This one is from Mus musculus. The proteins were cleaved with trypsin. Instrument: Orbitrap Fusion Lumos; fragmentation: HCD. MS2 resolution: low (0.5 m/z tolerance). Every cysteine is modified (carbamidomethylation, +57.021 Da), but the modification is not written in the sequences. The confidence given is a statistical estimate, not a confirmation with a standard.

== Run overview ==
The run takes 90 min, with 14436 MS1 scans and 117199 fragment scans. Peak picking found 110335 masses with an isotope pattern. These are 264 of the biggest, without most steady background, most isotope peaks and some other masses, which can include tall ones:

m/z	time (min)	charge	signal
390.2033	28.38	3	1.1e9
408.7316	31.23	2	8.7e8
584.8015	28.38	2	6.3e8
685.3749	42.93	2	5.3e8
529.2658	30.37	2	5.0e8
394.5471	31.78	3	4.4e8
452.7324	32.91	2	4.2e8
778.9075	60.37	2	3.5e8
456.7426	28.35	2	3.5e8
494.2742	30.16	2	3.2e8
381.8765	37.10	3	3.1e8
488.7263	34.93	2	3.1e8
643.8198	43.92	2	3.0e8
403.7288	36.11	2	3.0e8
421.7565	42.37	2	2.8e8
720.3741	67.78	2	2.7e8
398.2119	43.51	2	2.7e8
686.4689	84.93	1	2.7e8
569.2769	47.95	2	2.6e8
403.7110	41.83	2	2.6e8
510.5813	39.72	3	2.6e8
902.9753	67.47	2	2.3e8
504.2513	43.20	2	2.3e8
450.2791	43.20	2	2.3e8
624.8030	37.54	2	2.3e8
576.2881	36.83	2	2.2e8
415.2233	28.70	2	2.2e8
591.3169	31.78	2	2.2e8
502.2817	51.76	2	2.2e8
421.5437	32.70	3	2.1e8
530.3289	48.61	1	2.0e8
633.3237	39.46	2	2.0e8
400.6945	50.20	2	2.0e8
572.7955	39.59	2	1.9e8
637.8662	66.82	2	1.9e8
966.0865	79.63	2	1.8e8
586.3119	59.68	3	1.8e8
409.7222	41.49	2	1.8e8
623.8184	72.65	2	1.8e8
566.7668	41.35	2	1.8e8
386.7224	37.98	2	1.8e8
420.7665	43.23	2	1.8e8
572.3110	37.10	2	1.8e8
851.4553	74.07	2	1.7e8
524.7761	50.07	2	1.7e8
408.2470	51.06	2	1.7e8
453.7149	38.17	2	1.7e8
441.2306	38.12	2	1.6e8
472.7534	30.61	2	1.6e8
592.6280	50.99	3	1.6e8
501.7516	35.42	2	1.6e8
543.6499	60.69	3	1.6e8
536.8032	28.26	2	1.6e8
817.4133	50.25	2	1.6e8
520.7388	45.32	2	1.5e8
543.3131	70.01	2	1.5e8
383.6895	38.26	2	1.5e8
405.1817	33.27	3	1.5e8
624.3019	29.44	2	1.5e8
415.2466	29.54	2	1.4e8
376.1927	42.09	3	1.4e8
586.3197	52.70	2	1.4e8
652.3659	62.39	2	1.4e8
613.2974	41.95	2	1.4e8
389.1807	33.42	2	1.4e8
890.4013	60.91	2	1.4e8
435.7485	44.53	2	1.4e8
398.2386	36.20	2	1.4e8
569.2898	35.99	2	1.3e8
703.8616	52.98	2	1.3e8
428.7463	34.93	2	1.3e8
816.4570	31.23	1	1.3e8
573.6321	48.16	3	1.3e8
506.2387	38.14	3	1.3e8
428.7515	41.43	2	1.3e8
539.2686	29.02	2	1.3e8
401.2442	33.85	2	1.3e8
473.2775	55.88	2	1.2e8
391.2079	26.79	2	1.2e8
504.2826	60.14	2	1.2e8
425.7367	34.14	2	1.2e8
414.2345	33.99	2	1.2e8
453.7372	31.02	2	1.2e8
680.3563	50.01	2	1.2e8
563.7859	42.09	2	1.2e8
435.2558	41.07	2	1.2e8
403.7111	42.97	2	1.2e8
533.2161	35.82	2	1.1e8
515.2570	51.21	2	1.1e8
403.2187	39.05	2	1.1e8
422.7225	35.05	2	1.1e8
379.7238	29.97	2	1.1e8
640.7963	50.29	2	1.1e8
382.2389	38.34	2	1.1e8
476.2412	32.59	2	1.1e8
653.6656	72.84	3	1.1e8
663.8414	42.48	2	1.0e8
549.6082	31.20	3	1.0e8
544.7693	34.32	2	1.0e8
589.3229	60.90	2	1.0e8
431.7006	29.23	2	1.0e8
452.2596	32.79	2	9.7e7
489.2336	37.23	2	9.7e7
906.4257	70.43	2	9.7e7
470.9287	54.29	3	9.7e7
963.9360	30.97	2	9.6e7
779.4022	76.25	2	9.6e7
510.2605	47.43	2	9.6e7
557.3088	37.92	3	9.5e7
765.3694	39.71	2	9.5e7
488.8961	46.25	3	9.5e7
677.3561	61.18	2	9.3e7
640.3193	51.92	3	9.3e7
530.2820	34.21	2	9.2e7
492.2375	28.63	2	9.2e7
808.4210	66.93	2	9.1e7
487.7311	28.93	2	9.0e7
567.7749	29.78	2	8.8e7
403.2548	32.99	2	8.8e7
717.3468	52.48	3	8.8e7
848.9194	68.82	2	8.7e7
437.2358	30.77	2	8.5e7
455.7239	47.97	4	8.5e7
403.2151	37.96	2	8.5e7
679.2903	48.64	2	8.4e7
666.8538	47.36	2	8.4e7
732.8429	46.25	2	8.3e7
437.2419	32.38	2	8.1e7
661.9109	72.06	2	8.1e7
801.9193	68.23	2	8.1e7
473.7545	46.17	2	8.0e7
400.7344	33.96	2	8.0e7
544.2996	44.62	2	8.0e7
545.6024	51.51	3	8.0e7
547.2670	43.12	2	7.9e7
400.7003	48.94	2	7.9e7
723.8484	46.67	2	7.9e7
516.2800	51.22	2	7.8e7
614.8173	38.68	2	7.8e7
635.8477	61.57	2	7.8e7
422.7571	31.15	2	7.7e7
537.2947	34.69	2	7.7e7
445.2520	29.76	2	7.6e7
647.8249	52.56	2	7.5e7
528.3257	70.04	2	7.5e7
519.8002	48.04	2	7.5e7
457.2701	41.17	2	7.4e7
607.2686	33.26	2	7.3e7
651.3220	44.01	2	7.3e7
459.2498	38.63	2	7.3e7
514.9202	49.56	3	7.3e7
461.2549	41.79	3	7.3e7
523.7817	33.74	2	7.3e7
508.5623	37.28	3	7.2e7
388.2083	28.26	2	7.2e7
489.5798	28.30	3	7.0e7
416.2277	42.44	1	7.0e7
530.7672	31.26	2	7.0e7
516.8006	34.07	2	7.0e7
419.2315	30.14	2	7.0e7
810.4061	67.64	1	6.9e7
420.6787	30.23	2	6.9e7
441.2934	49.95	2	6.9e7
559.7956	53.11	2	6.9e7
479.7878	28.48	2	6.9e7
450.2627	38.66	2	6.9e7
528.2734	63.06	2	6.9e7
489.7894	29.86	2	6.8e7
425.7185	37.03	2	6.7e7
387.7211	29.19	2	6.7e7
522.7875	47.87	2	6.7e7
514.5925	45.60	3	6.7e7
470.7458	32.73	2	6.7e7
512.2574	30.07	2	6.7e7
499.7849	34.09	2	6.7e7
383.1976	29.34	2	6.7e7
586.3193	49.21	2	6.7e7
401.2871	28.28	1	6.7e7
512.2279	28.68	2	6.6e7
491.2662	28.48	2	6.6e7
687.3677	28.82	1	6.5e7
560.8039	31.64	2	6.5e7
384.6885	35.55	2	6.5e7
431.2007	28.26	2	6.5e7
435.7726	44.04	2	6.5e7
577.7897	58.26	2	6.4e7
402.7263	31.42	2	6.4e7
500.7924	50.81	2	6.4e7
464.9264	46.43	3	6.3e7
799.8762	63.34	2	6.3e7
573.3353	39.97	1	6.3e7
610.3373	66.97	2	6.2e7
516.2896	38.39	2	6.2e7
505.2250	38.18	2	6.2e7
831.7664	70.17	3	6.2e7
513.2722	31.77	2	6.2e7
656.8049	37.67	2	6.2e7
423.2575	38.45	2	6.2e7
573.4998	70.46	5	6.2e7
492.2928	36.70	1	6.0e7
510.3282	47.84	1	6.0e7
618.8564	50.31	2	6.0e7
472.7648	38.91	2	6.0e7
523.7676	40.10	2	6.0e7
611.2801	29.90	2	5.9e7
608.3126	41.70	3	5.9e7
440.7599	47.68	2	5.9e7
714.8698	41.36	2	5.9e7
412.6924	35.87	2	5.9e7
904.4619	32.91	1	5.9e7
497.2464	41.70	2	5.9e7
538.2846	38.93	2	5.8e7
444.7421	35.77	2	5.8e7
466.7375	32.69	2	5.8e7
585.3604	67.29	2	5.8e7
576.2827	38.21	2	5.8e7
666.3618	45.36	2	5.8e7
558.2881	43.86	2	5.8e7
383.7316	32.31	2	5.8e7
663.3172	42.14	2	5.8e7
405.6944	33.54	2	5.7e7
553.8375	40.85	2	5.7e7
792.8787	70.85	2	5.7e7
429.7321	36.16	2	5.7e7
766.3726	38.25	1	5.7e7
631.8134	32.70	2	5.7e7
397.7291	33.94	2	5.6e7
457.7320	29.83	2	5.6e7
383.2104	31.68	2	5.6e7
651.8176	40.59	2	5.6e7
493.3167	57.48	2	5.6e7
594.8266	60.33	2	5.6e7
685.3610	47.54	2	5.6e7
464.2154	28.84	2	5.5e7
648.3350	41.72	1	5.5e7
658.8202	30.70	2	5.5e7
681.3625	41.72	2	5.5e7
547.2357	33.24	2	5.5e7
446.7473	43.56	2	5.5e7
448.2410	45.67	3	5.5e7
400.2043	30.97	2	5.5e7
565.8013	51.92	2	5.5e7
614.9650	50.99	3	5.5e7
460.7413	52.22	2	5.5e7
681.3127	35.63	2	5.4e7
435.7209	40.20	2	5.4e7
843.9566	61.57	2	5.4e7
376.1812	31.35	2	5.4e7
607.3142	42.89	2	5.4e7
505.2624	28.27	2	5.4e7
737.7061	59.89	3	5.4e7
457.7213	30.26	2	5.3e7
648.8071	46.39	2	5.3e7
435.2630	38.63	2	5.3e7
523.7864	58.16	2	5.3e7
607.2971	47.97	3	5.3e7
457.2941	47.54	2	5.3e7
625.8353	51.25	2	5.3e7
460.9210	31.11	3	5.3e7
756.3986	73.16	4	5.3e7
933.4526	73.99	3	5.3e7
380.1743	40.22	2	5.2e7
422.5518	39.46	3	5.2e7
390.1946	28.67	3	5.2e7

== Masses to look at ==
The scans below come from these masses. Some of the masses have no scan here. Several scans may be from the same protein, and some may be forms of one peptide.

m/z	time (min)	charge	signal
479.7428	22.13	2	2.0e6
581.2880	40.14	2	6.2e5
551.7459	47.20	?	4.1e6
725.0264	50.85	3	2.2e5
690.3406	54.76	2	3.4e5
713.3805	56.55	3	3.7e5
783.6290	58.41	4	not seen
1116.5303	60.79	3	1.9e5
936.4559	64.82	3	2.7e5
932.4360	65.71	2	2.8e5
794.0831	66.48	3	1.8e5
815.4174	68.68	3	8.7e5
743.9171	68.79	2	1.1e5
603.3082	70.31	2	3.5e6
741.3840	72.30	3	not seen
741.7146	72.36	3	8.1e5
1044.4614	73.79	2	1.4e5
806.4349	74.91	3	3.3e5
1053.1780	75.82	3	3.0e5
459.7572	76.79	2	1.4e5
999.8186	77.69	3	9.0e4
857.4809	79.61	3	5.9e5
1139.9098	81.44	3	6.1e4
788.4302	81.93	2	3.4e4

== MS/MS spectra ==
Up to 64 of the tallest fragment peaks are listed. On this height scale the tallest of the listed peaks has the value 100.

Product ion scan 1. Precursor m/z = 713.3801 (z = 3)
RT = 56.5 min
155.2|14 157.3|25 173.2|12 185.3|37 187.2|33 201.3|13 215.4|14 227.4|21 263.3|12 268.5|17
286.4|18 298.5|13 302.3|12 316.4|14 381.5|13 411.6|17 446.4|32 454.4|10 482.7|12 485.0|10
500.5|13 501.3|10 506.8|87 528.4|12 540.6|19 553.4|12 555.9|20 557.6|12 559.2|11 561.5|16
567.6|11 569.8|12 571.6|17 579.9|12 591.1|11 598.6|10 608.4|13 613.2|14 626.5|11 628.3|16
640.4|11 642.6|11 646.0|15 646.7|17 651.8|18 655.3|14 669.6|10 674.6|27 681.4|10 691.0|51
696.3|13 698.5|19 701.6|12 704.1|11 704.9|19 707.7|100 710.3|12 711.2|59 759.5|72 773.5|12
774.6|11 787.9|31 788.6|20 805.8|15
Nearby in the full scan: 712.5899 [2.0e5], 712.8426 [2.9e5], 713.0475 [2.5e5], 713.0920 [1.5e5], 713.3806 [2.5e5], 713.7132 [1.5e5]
Likeliest peptide: LATLETEAAQHQ(deam)AVIDGLTR (about even, 55%); or LATLETEAAQHQAVIDGLTR selected as M+1 (less likely, 25%); or LATLETEAAQ(deam)HQAVIDGLTR (less likely, 5%)
Peak assignments for the leading candidate: 157.3 [a2 or y1-H2O]; 185.3 [b2]; 286.4 [b3]; 381.5 [b4-H2O]; 446.4 [y4]; 528.4 [b5]; 555.9 [y10^2+]; 561.5 [y5]; 674.6 [y6]; 691.0 [y13^2+]; 707.7 [precursor-H2O^3+]; 773.5 [y7]

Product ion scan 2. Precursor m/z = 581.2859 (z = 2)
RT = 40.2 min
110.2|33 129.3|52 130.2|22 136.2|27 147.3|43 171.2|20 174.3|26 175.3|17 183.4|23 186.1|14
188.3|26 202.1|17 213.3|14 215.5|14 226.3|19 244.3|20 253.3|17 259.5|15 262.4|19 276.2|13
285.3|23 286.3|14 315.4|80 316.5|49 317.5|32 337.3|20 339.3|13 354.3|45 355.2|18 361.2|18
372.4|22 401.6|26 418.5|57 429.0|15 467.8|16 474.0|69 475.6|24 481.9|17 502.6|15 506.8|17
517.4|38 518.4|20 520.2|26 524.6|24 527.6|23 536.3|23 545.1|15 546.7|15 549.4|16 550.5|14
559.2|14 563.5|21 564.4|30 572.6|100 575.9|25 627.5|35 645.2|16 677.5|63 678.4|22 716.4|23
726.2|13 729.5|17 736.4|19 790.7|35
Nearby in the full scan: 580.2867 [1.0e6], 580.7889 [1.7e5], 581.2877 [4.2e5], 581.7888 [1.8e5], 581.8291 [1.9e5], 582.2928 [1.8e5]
Likeliest peptide: ENQICVGVSR (almost certain, 99%)
Peak assignments: 226.3 [b2-H2O]; 244.3 [b2]; 259.5 [y5^2+]; 262.4 [y2]; 354.3 [b3-H2O]; 361.2 [y3]; 372.4 [b3]; 418.5 [y4]; 517.4 [y5]; 572.6 [precursor-H2O^2+]; 627.5 [b5-H2O]; 645.2 [b5]; 677.5 [y6]; 678.4 [y6 iso1]; 790.7 [y7]

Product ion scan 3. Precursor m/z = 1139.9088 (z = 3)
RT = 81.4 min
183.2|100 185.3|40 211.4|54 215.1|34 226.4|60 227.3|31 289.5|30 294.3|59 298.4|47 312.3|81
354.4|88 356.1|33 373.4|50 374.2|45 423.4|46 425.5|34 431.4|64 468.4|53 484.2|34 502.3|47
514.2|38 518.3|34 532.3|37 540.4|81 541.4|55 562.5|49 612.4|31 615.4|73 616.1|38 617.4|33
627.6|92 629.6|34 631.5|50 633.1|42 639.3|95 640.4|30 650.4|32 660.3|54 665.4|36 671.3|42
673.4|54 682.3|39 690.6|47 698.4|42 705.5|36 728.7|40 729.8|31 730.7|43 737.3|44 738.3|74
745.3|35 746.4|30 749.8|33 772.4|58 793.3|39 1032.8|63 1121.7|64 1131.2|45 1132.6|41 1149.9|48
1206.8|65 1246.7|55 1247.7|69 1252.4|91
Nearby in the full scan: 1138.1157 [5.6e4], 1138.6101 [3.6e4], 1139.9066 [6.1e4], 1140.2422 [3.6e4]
Likeliest peptide: LALYTACGGVNPQQCLPITLDVGTENEELLK selected as M+1 (more likely than not, 75%); or LALYTACGGVN(deam)PQQCLPITLDVGTENEELLK (less likely, 5%)
Peak assignments for the leading candidate: 185.3 [b2]; 298.4 [b3]; 373.4 [y3]; 502.3 [y4]; 562.5 [b5]; 631.5 [y5]; 745.3 [y6]; 1032.8 [y9]; 1246.7 [y11]

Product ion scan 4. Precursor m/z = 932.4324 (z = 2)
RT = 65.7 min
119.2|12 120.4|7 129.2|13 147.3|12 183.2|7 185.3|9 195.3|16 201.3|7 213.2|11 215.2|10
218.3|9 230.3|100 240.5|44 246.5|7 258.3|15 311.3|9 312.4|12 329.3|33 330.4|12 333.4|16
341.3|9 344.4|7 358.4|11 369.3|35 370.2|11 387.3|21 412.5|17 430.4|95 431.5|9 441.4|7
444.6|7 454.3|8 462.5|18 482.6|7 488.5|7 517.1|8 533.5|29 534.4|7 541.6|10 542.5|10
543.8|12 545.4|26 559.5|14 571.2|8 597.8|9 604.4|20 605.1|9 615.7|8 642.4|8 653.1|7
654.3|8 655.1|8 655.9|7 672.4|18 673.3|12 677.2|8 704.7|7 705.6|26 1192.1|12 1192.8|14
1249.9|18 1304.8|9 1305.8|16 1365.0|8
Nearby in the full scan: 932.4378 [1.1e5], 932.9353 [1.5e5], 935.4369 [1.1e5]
Likeliest peptide: EQELDGFEEELDPSVK (almost certain, 99%)
Peak assignments: 129.2 [y1-H2O]; 147.3 [y1]; 230.3 [a2]; 240.5 [b2-H2O]; 246.5 [y2]; 258.3 [b2]; 333.4 [y3]; 369.3 [b3-H2O]; 387.3 [b3]; 412.5 [y4-H2O]; 430.4 [y4]; 431.5 [y4 iso1]; 482.6 [b4-H2O]; 545.4 [y5]; 654.3 [b6-H2O]; 672.4 [b6]; 1192.8 [y10]; 1249.9 [y11]; 1365.0 [y12]

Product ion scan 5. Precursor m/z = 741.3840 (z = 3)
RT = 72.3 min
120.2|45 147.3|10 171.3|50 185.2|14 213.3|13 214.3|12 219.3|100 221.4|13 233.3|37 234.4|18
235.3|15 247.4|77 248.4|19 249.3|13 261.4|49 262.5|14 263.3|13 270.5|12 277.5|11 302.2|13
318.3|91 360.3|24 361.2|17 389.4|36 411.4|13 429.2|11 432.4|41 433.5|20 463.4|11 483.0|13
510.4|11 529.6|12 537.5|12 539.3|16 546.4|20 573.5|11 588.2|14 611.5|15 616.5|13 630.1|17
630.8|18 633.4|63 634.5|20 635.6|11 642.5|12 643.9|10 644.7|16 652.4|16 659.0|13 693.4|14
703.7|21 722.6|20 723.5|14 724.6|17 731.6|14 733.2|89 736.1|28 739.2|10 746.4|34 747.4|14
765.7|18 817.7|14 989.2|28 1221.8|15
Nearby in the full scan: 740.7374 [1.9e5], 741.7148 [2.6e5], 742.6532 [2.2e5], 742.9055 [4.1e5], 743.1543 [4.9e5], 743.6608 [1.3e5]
Likeliest peptide: DMAAFNERPIIFALSNPTSK (almost certain, 99%)
Peak assignments: 120.2 [imm(F)]; 147.3 [y1]; 219.3 [a2]; 247.4 [b2]; 318.3 [b3]; 389.4 [b4]; 432.4 [y4]; 483.0 [y9^2+]; 546.4 [y5]; 573.5 [b10^2+]; 616.5 [y6-NH3]; 630.1 [b11^2+]; 633.4 [y6]; 634.5 [y6 iso1]; 644.7 [y12^2+]; 703.7 [b12^2+]; 722.6 [y13^2+]; 739.2 [b13^2+]; 746.4 [y7]; 747.4 [y7 iso1]; 817.7 [y8]

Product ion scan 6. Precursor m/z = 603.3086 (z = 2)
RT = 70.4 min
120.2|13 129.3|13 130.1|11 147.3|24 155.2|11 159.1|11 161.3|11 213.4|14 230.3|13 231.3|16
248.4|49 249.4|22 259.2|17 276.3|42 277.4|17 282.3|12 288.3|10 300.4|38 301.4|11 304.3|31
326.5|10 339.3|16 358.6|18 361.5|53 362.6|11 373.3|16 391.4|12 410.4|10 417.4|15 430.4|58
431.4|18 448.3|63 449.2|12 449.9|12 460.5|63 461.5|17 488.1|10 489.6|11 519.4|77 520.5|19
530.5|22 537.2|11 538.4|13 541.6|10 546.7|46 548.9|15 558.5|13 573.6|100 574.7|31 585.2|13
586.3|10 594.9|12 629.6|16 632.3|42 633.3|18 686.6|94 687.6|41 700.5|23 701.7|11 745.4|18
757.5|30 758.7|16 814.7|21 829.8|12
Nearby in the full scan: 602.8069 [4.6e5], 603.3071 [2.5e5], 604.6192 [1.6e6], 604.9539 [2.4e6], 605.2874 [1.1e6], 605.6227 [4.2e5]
Likeliest peptide: ETCELLVWR (about even, 50%)
Peak assignments: 159.1 [imm(W)]; 213.4 [b2-H2O]; 231.3 [b2]; 361.5 [y2]; 362.6 [y2 iso1]; 373.3 [b3-H2O]; 391.4 [b3]; 460.5 [y3]; 461.5 [y3 iso1]; 573.6 [y4]; 574.7 [y4 iso1]; 686.6 [y5]; 687.6 [y5 iso1]

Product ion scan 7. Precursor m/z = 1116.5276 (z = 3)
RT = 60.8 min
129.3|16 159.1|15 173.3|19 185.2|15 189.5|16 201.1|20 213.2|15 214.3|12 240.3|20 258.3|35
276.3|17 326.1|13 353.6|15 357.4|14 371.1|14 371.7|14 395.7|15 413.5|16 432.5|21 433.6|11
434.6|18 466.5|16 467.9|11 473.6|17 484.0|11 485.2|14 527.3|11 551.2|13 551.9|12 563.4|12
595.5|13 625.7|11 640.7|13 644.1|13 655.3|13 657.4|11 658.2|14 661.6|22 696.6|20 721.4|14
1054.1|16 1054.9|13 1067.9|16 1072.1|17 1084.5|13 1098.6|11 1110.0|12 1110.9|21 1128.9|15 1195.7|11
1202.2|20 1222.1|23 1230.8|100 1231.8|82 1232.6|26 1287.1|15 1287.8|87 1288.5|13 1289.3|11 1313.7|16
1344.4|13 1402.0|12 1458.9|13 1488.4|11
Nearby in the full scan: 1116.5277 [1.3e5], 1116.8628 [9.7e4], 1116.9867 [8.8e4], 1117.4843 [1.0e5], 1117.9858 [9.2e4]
Likeliest peptide: TSSVGNDILGFDSEGNVVN(deam)KPDSHGGSLEWTK (about even, 40%); or TSSVGNDILGFDSEGN(deam)VVNKPDSHGGSLEWTK (less likely, 30%); or TSSVGNDILGFDSEGNVVNKPDSHGGSLEWTK selected as M+1 (less likely, 10%)
Peak assignments for the leading candidate: 129.3 [y1-H2O]; 189.5 [b2]; 258.3 [b3-H2O]; 276.3 [b3]; 357.4 [b4-H2O]; 432.5 [b5]; 434.6 [y3]; 563.4 [y4]; 661.6 [b7]; 1110.9 [precursor-H2O^3+]; 1230.8 [y23^2+]; 1287.8 [y24^2+]; 1313.7 [y12]; 1344.4 [y25^2+]; 1402.0 [y26^2+]; 1458.9 [y27^2+]

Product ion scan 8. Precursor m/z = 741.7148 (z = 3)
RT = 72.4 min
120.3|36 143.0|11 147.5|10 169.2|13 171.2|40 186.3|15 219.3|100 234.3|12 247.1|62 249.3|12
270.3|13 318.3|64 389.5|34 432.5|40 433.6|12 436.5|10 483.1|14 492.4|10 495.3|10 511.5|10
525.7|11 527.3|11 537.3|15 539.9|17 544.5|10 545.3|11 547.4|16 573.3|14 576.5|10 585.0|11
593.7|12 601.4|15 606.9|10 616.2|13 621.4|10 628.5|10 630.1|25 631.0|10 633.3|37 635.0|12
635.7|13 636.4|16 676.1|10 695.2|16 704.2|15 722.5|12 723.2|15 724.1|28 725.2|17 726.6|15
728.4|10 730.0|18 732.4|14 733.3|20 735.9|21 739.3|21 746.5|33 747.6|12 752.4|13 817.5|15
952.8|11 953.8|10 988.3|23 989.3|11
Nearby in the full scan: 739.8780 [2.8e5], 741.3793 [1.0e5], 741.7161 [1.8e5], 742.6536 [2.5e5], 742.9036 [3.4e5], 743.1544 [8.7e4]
Likeliest peptide: DMAAFNERPIIFALSNPTSK selected as M+1 (highly likely, 90%)
Peak assignments: 120.3 [imm(F)]; 234.3 [y2]; 247.1 [b2]; 318.3 [b3]; 432.5 [y4]; 433.6 [y4 iso1]; 573.3 [b10^2+]; 630.1 [b11^2+]; 633.3 [y6]; 722.5 [y13^2+]; 728.4 [y7-H2O]; 730.0 [b13-H2O^2+]; 746.5 [y7]; 747.6 [y7 iso1]; 817.5 [y8]

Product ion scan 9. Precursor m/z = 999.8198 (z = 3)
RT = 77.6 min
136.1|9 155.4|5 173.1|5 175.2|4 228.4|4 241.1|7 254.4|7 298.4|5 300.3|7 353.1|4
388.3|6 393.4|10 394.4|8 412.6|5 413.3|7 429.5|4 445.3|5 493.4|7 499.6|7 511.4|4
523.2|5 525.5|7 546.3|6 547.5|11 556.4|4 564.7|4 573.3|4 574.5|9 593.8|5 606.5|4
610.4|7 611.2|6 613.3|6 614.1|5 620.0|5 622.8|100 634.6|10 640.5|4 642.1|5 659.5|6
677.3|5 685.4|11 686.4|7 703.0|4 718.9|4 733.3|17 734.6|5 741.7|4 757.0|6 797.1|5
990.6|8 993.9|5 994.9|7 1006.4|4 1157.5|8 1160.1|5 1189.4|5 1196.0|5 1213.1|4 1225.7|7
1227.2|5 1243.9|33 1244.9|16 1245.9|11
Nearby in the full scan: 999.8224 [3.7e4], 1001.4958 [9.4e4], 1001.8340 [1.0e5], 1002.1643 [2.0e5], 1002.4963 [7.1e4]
Likeliest peptide: EEEPAEFQIDDTYSVPGVGTVVSGTTLR selected as M+1 (highly likely, 85%)
Peak assignments: 136.1 [imm(Y)]; 175.2 [y1]; 388.3 [b3]; 547.5 [y5]; 556.4 [b5]; 622.8 [y13^2+]; 634.6 [y6]; 685.4 [b6]; 733.3 [y7]; 797.1 [y16^2+]; 990.6 [y10]; 1243.9 [y13]; 1244.9 [y13 iso1]

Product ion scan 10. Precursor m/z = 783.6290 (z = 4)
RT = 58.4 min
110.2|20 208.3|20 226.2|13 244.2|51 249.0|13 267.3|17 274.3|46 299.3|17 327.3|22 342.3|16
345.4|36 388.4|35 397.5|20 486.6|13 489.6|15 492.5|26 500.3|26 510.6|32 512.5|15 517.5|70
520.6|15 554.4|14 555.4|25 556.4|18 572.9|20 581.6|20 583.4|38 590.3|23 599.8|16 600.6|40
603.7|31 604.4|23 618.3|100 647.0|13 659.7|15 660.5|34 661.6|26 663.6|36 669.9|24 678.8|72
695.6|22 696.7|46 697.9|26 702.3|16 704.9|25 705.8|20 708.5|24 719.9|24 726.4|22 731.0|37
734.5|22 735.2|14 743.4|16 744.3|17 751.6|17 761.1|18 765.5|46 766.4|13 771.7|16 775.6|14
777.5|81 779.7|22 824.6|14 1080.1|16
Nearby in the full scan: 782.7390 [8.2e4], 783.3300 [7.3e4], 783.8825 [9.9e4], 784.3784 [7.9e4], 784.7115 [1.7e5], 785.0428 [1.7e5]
Likeliest peptide: YYQHLYSIHLAEQPEDSTMQLADHIK selected as M+1 (about even, 60%); or YYQHLYSIHLAEQPEDSTMQ(deam)LADHIK (less likely, 20%)
Peak assignments for the leading candidate: 110.2 [imm(H)]; 299.3 [a2]; 327.3 [b2]; 397.5 [y3]; 512.5 [y4]; 581.6 [y15^3+]; 583.4 [y5]; 603.7 [b9^2+]; 663.6 [b16^3+]; 695.6 [b11^2+]; 696.7 [y6]; 697.9 [y6 iso1]; 726.4 [y19^3+ or b18^3+]; 824.6 [y7]

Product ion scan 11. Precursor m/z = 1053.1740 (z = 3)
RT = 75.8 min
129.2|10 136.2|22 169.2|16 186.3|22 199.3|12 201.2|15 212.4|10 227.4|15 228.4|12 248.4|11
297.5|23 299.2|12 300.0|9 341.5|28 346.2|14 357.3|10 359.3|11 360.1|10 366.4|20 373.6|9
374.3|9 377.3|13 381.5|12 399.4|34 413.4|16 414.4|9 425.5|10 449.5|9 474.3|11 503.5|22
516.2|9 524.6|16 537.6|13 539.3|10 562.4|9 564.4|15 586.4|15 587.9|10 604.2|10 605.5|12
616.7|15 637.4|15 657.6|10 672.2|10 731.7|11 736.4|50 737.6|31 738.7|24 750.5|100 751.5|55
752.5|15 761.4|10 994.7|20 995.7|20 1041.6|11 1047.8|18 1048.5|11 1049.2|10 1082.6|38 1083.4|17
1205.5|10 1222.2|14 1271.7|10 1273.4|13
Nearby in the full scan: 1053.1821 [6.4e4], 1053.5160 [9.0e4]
Likeliest peptide: VVLHDGDPNEPVSDYINAN(deam)IIMPEFETK (about even, 40%); or VVLHDGDPN(deam)EPVSDYINANIIMPEFETK (less likely, 35%); or VVLHDGDPNEPVSDYIN(deam)ANIIMPEFETK (less likely, 10%)
Peak assignments for the leading candidate: 129.2 [y1-H2O]; 136.2 [imm(Y)]; 199.3 [b2]; 248.4 [y2]; 359.3 [y3-H2O]; 377.3 [y3]; 449.5 [b4]; 474.3 [b9^2+]; 524.6 [y4]; 564.4 [b5]; 736.4 [b7]; 750.5 [y6]; 751.5 [y6 iso1]; 994.7 [y8]; 1041.6 [y18^2+]; 1082.6 [b20^2+]

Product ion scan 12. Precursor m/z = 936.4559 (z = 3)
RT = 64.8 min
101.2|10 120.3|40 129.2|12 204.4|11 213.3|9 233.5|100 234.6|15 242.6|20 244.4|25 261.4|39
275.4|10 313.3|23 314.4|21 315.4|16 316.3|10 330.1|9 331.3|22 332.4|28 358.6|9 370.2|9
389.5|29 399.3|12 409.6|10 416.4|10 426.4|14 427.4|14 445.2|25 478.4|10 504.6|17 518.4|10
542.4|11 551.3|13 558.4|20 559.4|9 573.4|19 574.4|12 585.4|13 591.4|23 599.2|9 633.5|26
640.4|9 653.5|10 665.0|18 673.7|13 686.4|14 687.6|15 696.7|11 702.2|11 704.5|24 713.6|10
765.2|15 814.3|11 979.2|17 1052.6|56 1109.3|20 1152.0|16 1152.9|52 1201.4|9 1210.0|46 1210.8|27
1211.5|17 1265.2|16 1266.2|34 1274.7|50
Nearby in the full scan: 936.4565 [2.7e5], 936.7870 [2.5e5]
Likeliest peptide: FIQDSIFGLCPHMTEDN(deam)KDLIQGK (more likely than not, 80%)
Peak assignments: 120.3 [imm(F)]; 129.2 [y1-H2O]; 204.4 [y2]; 233.5 [a2]; 261.4 [b2]; 332.4 [y3]; 389.5 [b3]; 504.6 [b4]; 558.4 [y5]; 559.4 [y5 iso1]; 573.4 [b5-H2O]; 591.4 [b5]; 673.7 [y6]; 686.4 [b6-H2O]; 704.5 [b6]; 765.2 [b13-H2O^2+ or y13^2+]; 814.3 [y14^2+]; 979.2 [y17^2+]; 1052.6 [y18^2+]; 1109.3 [y19^2+]; 1152.9 [y20^2+]; 1210.0 [y21^2+]

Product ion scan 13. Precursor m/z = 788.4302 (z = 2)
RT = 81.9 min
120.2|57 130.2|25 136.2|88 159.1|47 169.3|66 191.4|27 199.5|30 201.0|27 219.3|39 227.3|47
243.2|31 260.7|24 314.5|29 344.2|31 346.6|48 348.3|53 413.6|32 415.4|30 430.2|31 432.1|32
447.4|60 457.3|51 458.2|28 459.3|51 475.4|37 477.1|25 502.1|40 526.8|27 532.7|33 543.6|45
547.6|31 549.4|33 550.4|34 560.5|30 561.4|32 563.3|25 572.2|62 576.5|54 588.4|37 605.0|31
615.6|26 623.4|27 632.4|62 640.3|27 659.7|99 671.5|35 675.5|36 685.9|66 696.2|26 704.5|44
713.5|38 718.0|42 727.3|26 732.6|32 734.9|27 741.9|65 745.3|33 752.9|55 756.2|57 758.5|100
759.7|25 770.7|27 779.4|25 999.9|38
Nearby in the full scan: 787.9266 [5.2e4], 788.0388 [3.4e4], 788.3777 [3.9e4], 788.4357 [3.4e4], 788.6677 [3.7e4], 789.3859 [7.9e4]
Likeliest peptide: FAEVEQLVSLLNGR selected as M+1 (almost certain, 99%)
Peak assignments: 191.4 [a2]; 219.3 [b2]; 348.3 [b3]; 447.4 [b4]; 459.3 [y4]; 576.5 [b5]; 659.7 [y6]; 704.5 [b6]; 758.5 [y7]; 779.4 [precursor-H2O^2+]; 999.9 [y9]

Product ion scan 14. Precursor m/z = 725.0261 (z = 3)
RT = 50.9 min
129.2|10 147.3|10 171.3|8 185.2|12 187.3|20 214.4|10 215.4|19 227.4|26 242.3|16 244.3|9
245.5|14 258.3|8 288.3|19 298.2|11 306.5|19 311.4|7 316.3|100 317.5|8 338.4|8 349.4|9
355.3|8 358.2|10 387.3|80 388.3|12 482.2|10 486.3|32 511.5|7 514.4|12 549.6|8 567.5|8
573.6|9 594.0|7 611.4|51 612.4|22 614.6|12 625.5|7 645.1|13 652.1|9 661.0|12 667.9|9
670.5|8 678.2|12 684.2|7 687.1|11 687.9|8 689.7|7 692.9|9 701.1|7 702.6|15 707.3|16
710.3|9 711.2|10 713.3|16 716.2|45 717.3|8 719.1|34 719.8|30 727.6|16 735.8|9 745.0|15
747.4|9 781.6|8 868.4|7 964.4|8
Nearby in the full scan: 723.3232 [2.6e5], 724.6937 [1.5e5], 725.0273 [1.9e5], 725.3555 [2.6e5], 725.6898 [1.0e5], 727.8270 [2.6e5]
Likeliest peptide: LTNENMEITSALQSEQHVK selected as M+1 (less likely, 35%)
Peak assignments: 147.3 [y1]; 567.5 [b10^2+]; 594.0 [b11-H2O^2+]; 614.6 [y11^2+]; 710.3 [y6-NH3]; 719.1 [precursor-H2O^3+]; 735.8 [y13^2+]; 964.4 [b17^2+]

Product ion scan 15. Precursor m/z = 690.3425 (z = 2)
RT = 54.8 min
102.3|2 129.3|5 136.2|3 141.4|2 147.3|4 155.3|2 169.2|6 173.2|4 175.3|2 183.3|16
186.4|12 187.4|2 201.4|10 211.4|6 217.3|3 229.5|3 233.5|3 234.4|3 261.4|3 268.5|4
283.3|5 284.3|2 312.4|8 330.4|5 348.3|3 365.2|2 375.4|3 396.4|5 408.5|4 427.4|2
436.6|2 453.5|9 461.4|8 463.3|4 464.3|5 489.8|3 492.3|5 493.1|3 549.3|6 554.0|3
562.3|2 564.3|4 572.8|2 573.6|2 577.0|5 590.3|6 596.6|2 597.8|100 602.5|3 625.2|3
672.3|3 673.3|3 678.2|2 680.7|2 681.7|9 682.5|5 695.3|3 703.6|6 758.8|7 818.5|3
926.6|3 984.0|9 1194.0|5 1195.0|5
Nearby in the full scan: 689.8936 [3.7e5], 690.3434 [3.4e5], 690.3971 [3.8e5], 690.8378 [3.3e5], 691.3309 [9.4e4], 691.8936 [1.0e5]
Likeliest peptide: LSEMTDLENISK (almost certain, 99%)
Peak assignments: 129.3 [y1-H2O]; 147.3 [y1]; 183.3 [b2-H2O]; 201.4 [b2]; 217.3 [y2-NH3]; 234.4 [y2]; 312.4 [b3-H2O]; 681.7 [precursor-H2O^2+]; 703.6 [y6]; 818.5 [y7]

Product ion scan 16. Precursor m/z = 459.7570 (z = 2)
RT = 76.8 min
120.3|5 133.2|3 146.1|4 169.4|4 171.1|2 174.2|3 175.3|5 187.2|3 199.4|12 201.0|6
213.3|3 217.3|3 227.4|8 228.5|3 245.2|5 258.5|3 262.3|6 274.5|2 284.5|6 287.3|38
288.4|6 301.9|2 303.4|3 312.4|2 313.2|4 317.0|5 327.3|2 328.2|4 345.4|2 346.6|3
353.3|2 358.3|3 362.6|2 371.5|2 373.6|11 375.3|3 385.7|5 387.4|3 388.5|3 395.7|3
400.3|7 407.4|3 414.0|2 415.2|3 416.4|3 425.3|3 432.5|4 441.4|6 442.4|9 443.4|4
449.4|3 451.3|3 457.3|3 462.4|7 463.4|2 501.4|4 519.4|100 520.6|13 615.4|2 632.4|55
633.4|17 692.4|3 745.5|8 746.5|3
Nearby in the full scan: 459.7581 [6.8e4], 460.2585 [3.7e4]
Likeliest peptide: (ac)-MILGSLSR (almost certain, 99%)
Peak assignments: 146.1 [a1]; 174.2 [b1]; 175.3 [y1]; 262.3 [y2]; 287.3 [b2]; 373.6 [y7^2+]; 375.3 [y3]; 400.3 [b3]; 457.3 [b4]; 462.4 [y4]; 463.4 [y4 iso1]; 501.4 [y5-H2O]; 519.4 [y5]; 520.6 [y5 iso1]; 632.4 [y6]; 633.4 [y6 iso1]; 745.5 [y7]; 746.5 [y7 iso1]

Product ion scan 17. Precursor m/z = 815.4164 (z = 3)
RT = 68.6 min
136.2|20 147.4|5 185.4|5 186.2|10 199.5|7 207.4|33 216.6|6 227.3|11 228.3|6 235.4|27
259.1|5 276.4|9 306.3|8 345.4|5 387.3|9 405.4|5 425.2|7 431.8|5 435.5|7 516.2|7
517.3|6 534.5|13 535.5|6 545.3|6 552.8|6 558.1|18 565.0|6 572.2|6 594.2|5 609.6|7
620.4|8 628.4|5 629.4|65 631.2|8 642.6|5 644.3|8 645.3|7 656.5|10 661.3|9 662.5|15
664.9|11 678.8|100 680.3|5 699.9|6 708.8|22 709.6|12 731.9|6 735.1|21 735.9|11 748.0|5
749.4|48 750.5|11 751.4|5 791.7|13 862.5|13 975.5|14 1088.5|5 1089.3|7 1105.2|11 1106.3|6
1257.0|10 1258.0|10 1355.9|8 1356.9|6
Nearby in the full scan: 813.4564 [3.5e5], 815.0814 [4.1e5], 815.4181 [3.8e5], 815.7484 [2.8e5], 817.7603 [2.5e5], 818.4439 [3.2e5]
Likeliest peptide: AYAEELASHGLNVILISQEEEK selected as M+1 (about even, 55%); or AYAEELASHGLN(deam)VILISQEEEK (less likely, 30%)
Peak assignments for the leading candidate: 136.2 [imm(Y)]; 147.4 [y1]; 207.4 [a2]; 235.4 [b2]; 276.4 [y2]; 306.3 [b3]; 387.3 [y3-H2O]; 405.4 [y3]; 435.5 [b4]; 534.5 [y4]; 535.5 [y4 iso1]; 545.3 [y9^2+]; 572.2 [b11^2+]; 642.6 [y11-H2O^2+]; 662.5 [y5]; 678.8 [b13^2+]; 735.1 [b14^2+]; 749.4 [y6]; 750.5 [y6 iso1]; 791.7 [b15^2+ or y21^3+]; 862.5 [y7]; 975.5 [y8]; 1105.2 [y20^2+]; 1257.0 [b12]; 1355.9 [b13]; 1356.9 [b13 iso1]

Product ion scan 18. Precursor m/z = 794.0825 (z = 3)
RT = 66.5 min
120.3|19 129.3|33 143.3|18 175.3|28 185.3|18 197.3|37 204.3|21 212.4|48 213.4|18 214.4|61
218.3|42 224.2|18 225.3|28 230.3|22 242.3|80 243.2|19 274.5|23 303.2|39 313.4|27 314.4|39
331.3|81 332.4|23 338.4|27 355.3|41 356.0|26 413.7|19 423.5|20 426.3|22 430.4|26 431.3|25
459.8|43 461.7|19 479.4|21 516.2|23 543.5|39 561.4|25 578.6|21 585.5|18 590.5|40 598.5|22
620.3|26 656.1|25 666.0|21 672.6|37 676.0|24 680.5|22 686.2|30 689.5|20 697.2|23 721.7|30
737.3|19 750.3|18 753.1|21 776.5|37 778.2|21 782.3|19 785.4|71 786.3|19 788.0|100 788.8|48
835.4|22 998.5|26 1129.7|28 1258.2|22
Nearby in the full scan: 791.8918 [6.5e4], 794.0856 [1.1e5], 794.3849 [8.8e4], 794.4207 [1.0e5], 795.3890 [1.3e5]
Likeliest peptide: QLLLQTQLMDQLQHEEVQGK selected as M+1 (more likely than not, 75%); or QLLLQTQLMDQLQ(deam)HEEVQGK (less likely, 5%); or QLLLQTQLMDQ(deam)LQHEEVQGK (less likely, 5%)
Peak assignments for the leading candidate: 204.3 [y2]; 224.2 [b2-H2O]; 242.3 [b2]; 355.3 [b3]; 598.5 [y10^2+]; 656.1 [y11^2+]; 676.0 [y17^3+]; 689.5 [y6]; 721.7 [y12^2+]; 778.2 [y13^2+]; 788.0 [precursor-H2O^3+]

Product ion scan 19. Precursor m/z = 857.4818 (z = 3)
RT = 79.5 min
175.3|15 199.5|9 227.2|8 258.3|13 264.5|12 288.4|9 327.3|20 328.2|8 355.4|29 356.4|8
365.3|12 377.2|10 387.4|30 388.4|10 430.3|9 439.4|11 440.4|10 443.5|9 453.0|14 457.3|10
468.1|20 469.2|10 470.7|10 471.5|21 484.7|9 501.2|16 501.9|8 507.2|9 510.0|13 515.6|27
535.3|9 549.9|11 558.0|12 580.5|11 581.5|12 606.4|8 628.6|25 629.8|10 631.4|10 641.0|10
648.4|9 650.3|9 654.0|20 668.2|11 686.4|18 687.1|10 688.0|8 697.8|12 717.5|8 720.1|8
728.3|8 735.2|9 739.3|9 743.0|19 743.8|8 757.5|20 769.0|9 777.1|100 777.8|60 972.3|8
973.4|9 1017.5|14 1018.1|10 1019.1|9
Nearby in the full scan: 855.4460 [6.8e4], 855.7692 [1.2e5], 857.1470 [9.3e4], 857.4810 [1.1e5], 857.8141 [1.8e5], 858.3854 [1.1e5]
Likeliest peptide: QQLNIHGLLPPCIISQELQVLR selected as M+1 (more likely than not, 65%); or QQ(deam)LNIHGLLPPCIISQELQVLR (less likely, 10%); or Q(deam)QLNIHGLLPPCIISQELQVLR (less likely, 10%)
Peak assignments for the leading candidate: 175.3 [y1]; 288.4 [y2]; 387.4 [y3]; 388.4 [y3 iso1]; 453.0 [b8^2+]; 515.6 [y4]; 558.0 [b10^2+]; 606.4 [b11^2+]; 628.6 [y5]; 717.5 [b6-NH3]; 743.0 [b13^2+]; 757.5 [y6]; 777.1 [y13^2+]

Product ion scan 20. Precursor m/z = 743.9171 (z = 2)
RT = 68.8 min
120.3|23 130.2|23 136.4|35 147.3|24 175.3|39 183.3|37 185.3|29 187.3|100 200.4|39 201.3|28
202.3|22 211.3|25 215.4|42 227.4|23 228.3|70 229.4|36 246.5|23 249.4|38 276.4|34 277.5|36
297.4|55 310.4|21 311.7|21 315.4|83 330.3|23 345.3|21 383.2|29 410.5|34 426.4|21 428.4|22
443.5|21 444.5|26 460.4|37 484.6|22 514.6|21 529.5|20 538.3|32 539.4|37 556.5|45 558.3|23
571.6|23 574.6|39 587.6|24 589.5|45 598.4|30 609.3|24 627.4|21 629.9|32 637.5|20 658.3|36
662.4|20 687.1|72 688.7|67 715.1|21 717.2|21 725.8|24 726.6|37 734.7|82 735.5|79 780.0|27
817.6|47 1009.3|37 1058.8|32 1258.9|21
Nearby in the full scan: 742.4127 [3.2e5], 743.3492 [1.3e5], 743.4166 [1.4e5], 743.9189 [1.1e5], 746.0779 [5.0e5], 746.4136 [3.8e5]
Likeliest peptide: INSLQLEVEALTR selected as M+1 (almost certain, 99%)
Peak assignments: 175.3 [y1]; 200.4 [a2]; 211.3 [b2-NH3]; 228.3 [b2]; 276.4 [y2]; 297.4 [b3-H2O]; 315.4 [b3]; 410.5 [b4-H2O]; 428.4 [b4]; 443.5 [y4-NH3]; 460.4 [y4]; 539.4 [b5-NH3]; 556.5 [b5]; 571.6 [y5-H2O]; 589.5 [y5]; 629.9 [y11^2+]; 687.1 [y12^2+]; 688.7 [y6]; 734.7 [precursor-H2O^2+]; 817.6 [y7]; 1058.8 [y9]; 1258.9 [y11]

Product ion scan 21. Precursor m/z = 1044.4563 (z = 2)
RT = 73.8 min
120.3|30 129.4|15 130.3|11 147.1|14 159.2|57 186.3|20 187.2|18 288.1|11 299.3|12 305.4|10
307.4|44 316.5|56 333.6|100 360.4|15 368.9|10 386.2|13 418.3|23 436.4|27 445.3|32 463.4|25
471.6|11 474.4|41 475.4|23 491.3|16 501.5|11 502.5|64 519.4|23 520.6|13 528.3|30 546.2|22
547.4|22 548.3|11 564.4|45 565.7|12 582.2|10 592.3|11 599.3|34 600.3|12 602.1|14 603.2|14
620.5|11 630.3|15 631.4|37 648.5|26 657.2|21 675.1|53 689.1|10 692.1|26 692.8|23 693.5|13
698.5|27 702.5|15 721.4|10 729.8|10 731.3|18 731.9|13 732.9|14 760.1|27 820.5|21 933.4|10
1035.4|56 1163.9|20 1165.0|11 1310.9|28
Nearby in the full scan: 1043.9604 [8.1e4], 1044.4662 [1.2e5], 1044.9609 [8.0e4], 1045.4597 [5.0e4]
Likeliest peptide: QGFWEEFETLQQQECK selected as M+1 (more likely than not, 80%)
Peak assignments: 120.3 [imm(F)]; 129.4 [y1-H2O]; 147.1 [y1]; 159.2 [imm(W)]; 186.3 [b2]; 305.4 [a3]; 307.4 [y2]; 333.6 [b3]; 436.4 [y3]; 491.3 [a4]; 501.5 [b4-H2O]; 502.5 [b4-NH3]; 519.4 [b4]; 547.4 [y4-NH3]; 548.3 [y4-NH3 iso1]; 564.4 [y4]; 620.5 [a5]; 631.4 [b5-NH3]; 648.5 [b5]; 692.8 [y5]; 820.5 [y6]; 933.4 [y7]; 1035.4 [precursor-H2O^2+]; 1163.9 [y9]; 1165.0 [y9 iso1]; 1310.9 [y10]

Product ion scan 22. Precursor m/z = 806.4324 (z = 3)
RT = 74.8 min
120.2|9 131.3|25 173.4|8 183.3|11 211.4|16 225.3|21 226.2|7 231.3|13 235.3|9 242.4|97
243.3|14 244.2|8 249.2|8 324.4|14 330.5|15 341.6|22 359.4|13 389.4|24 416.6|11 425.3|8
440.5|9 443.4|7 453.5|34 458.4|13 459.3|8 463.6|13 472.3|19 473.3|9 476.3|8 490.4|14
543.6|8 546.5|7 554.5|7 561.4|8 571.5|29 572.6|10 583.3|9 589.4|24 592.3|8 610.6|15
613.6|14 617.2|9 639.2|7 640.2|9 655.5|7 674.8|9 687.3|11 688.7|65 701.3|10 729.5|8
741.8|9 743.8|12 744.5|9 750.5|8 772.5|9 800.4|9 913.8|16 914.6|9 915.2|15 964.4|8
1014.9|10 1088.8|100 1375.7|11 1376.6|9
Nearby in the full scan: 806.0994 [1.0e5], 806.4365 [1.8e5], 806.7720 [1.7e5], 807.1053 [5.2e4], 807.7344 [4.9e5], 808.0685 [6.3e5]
Likeliest peptide: IQFTVPLLEPHLDPEAAEQ(deam)IR (about even, 45%); or IQFTVPLLEPHLDPEAAEQIR selected as M+1 (less likely, 30%)
Peak assignments for the leading candidate: 120.2 [imm(F)]; 225.3 [b2-NH3]; 242.4 [b2]; 389.4 [b3]; 472.3 [b4-H2O]; 490.4 [b4]; 546.5 [y4]; 571.5 [b5-H2O]; 572.6 [b5-H2O iso1]; 589.4 [b5]; 610.6 [y16^3+]; 688.7 [y12^2+ or y6]; 914.6 [y8]; 915.2 [y16^2+]; 1088.8 [y19^2+]

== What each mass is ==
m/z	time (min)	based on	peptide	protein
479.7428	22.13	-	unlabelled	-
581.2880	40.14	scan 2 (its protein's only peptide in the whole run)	ENQICVGVSR	Stac2 (rests on one peptide)
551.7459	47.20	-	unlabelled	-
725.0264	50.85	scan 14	LTNENMEITSALQSEQHVK selected as M+1 (only a guess)	Golga2, if the peptide is right
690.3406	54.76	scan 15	LSEMTDLENISK	Abca8a
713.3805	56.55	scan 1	LATLETEAAQHQ(deam)AVIDGLTR (modification uncertain)	Ppp1r21
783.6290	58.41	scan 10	YYQHLYSIHLAEQPEDSTMQLADHIK selected as M+1 (uncertain)	Dctn1, if the peptide is right
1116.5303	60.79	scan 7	TSSVGNDILGFDSEGNVVN(deam)KPDSHGGSLEWTK (only a guess)	Gtpbp1, if the peptide is right
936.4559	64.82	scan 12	FIQDSIFGLCPHMTEDN(deam)KDLIQGK (uncertain)	Pdia3, if the peptide is right
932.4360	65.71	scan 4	EQELDGFEEELDPSVK	Abca8a
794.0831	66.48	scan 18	QLLLQTQLMDQLQHEEVQGK selected as M+1 (modification uncertain)	Golga2
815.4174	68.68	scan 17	AYAEELASHGLNVILISQEEEK selected as M+1 (uncertain)	Hsdl1
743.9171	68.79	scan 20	INSLQLEVEALTR selected as M+1	Rufy3 (or a close relative)
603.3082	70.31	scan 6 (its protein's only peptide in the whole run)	ETCELLVWR (only a guess)	Tom1l2, if the peptide is right (rests on one peptide)
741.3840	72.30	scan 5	DMAAFNERPIIFALSNPTSK	Me1
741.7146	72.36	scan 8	DMAAFNERPIIFALSNPTSK selected as M+1	Me1
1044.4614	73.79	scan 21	QGFWEEFETLQQQECK selected as M+1 (uncertain)	Ptpn11, if the peptide is right
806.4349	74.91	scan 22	IQFTVPLLEPHLDPEAAEQ(deam)IR (only a guess)	Ppp1r1a, if the peptide is right
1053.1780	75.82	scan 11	VVLHDGDPNEPVSDYINAN(deam)IIMPEFETK (only a guess)	Ptpn11, if the peptide is right
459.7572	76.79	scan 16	(ac)-MILGSLSR	Znf385a
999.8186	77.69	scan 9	EEEPAEFQIDDTYSVPGVGTVVSGTTLR selected as M+1	Gtpbp1
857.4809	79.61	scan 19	QQLNIHGLLPPCIISQELQVLR selected as M+1 (modification uncertain)	Me1
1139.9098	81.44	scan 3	LALYTACGGVNPQQCLPITLDVGTENEELLK selected as M+1 (modification uncertain)	Me1
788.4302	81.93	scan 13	FAEVEQLVSLLNGR selected as M+1	Abca8a

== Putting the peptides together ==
- Scans 3, 5, 8 and 19: 3 peptides of NADP-dependent malic enzyme (Me1, P06801). These scans cover residues 36-57, 174-204 and 393-412 of its 572 residues.
- Scans 4, 13 and 15: 3 peptides of ABC-type organic anion transporter ABCA8A (Abca8a, Q8K442). These scans cover residues 545-556, 816-829 and 1596-1611 of its 1620 residues.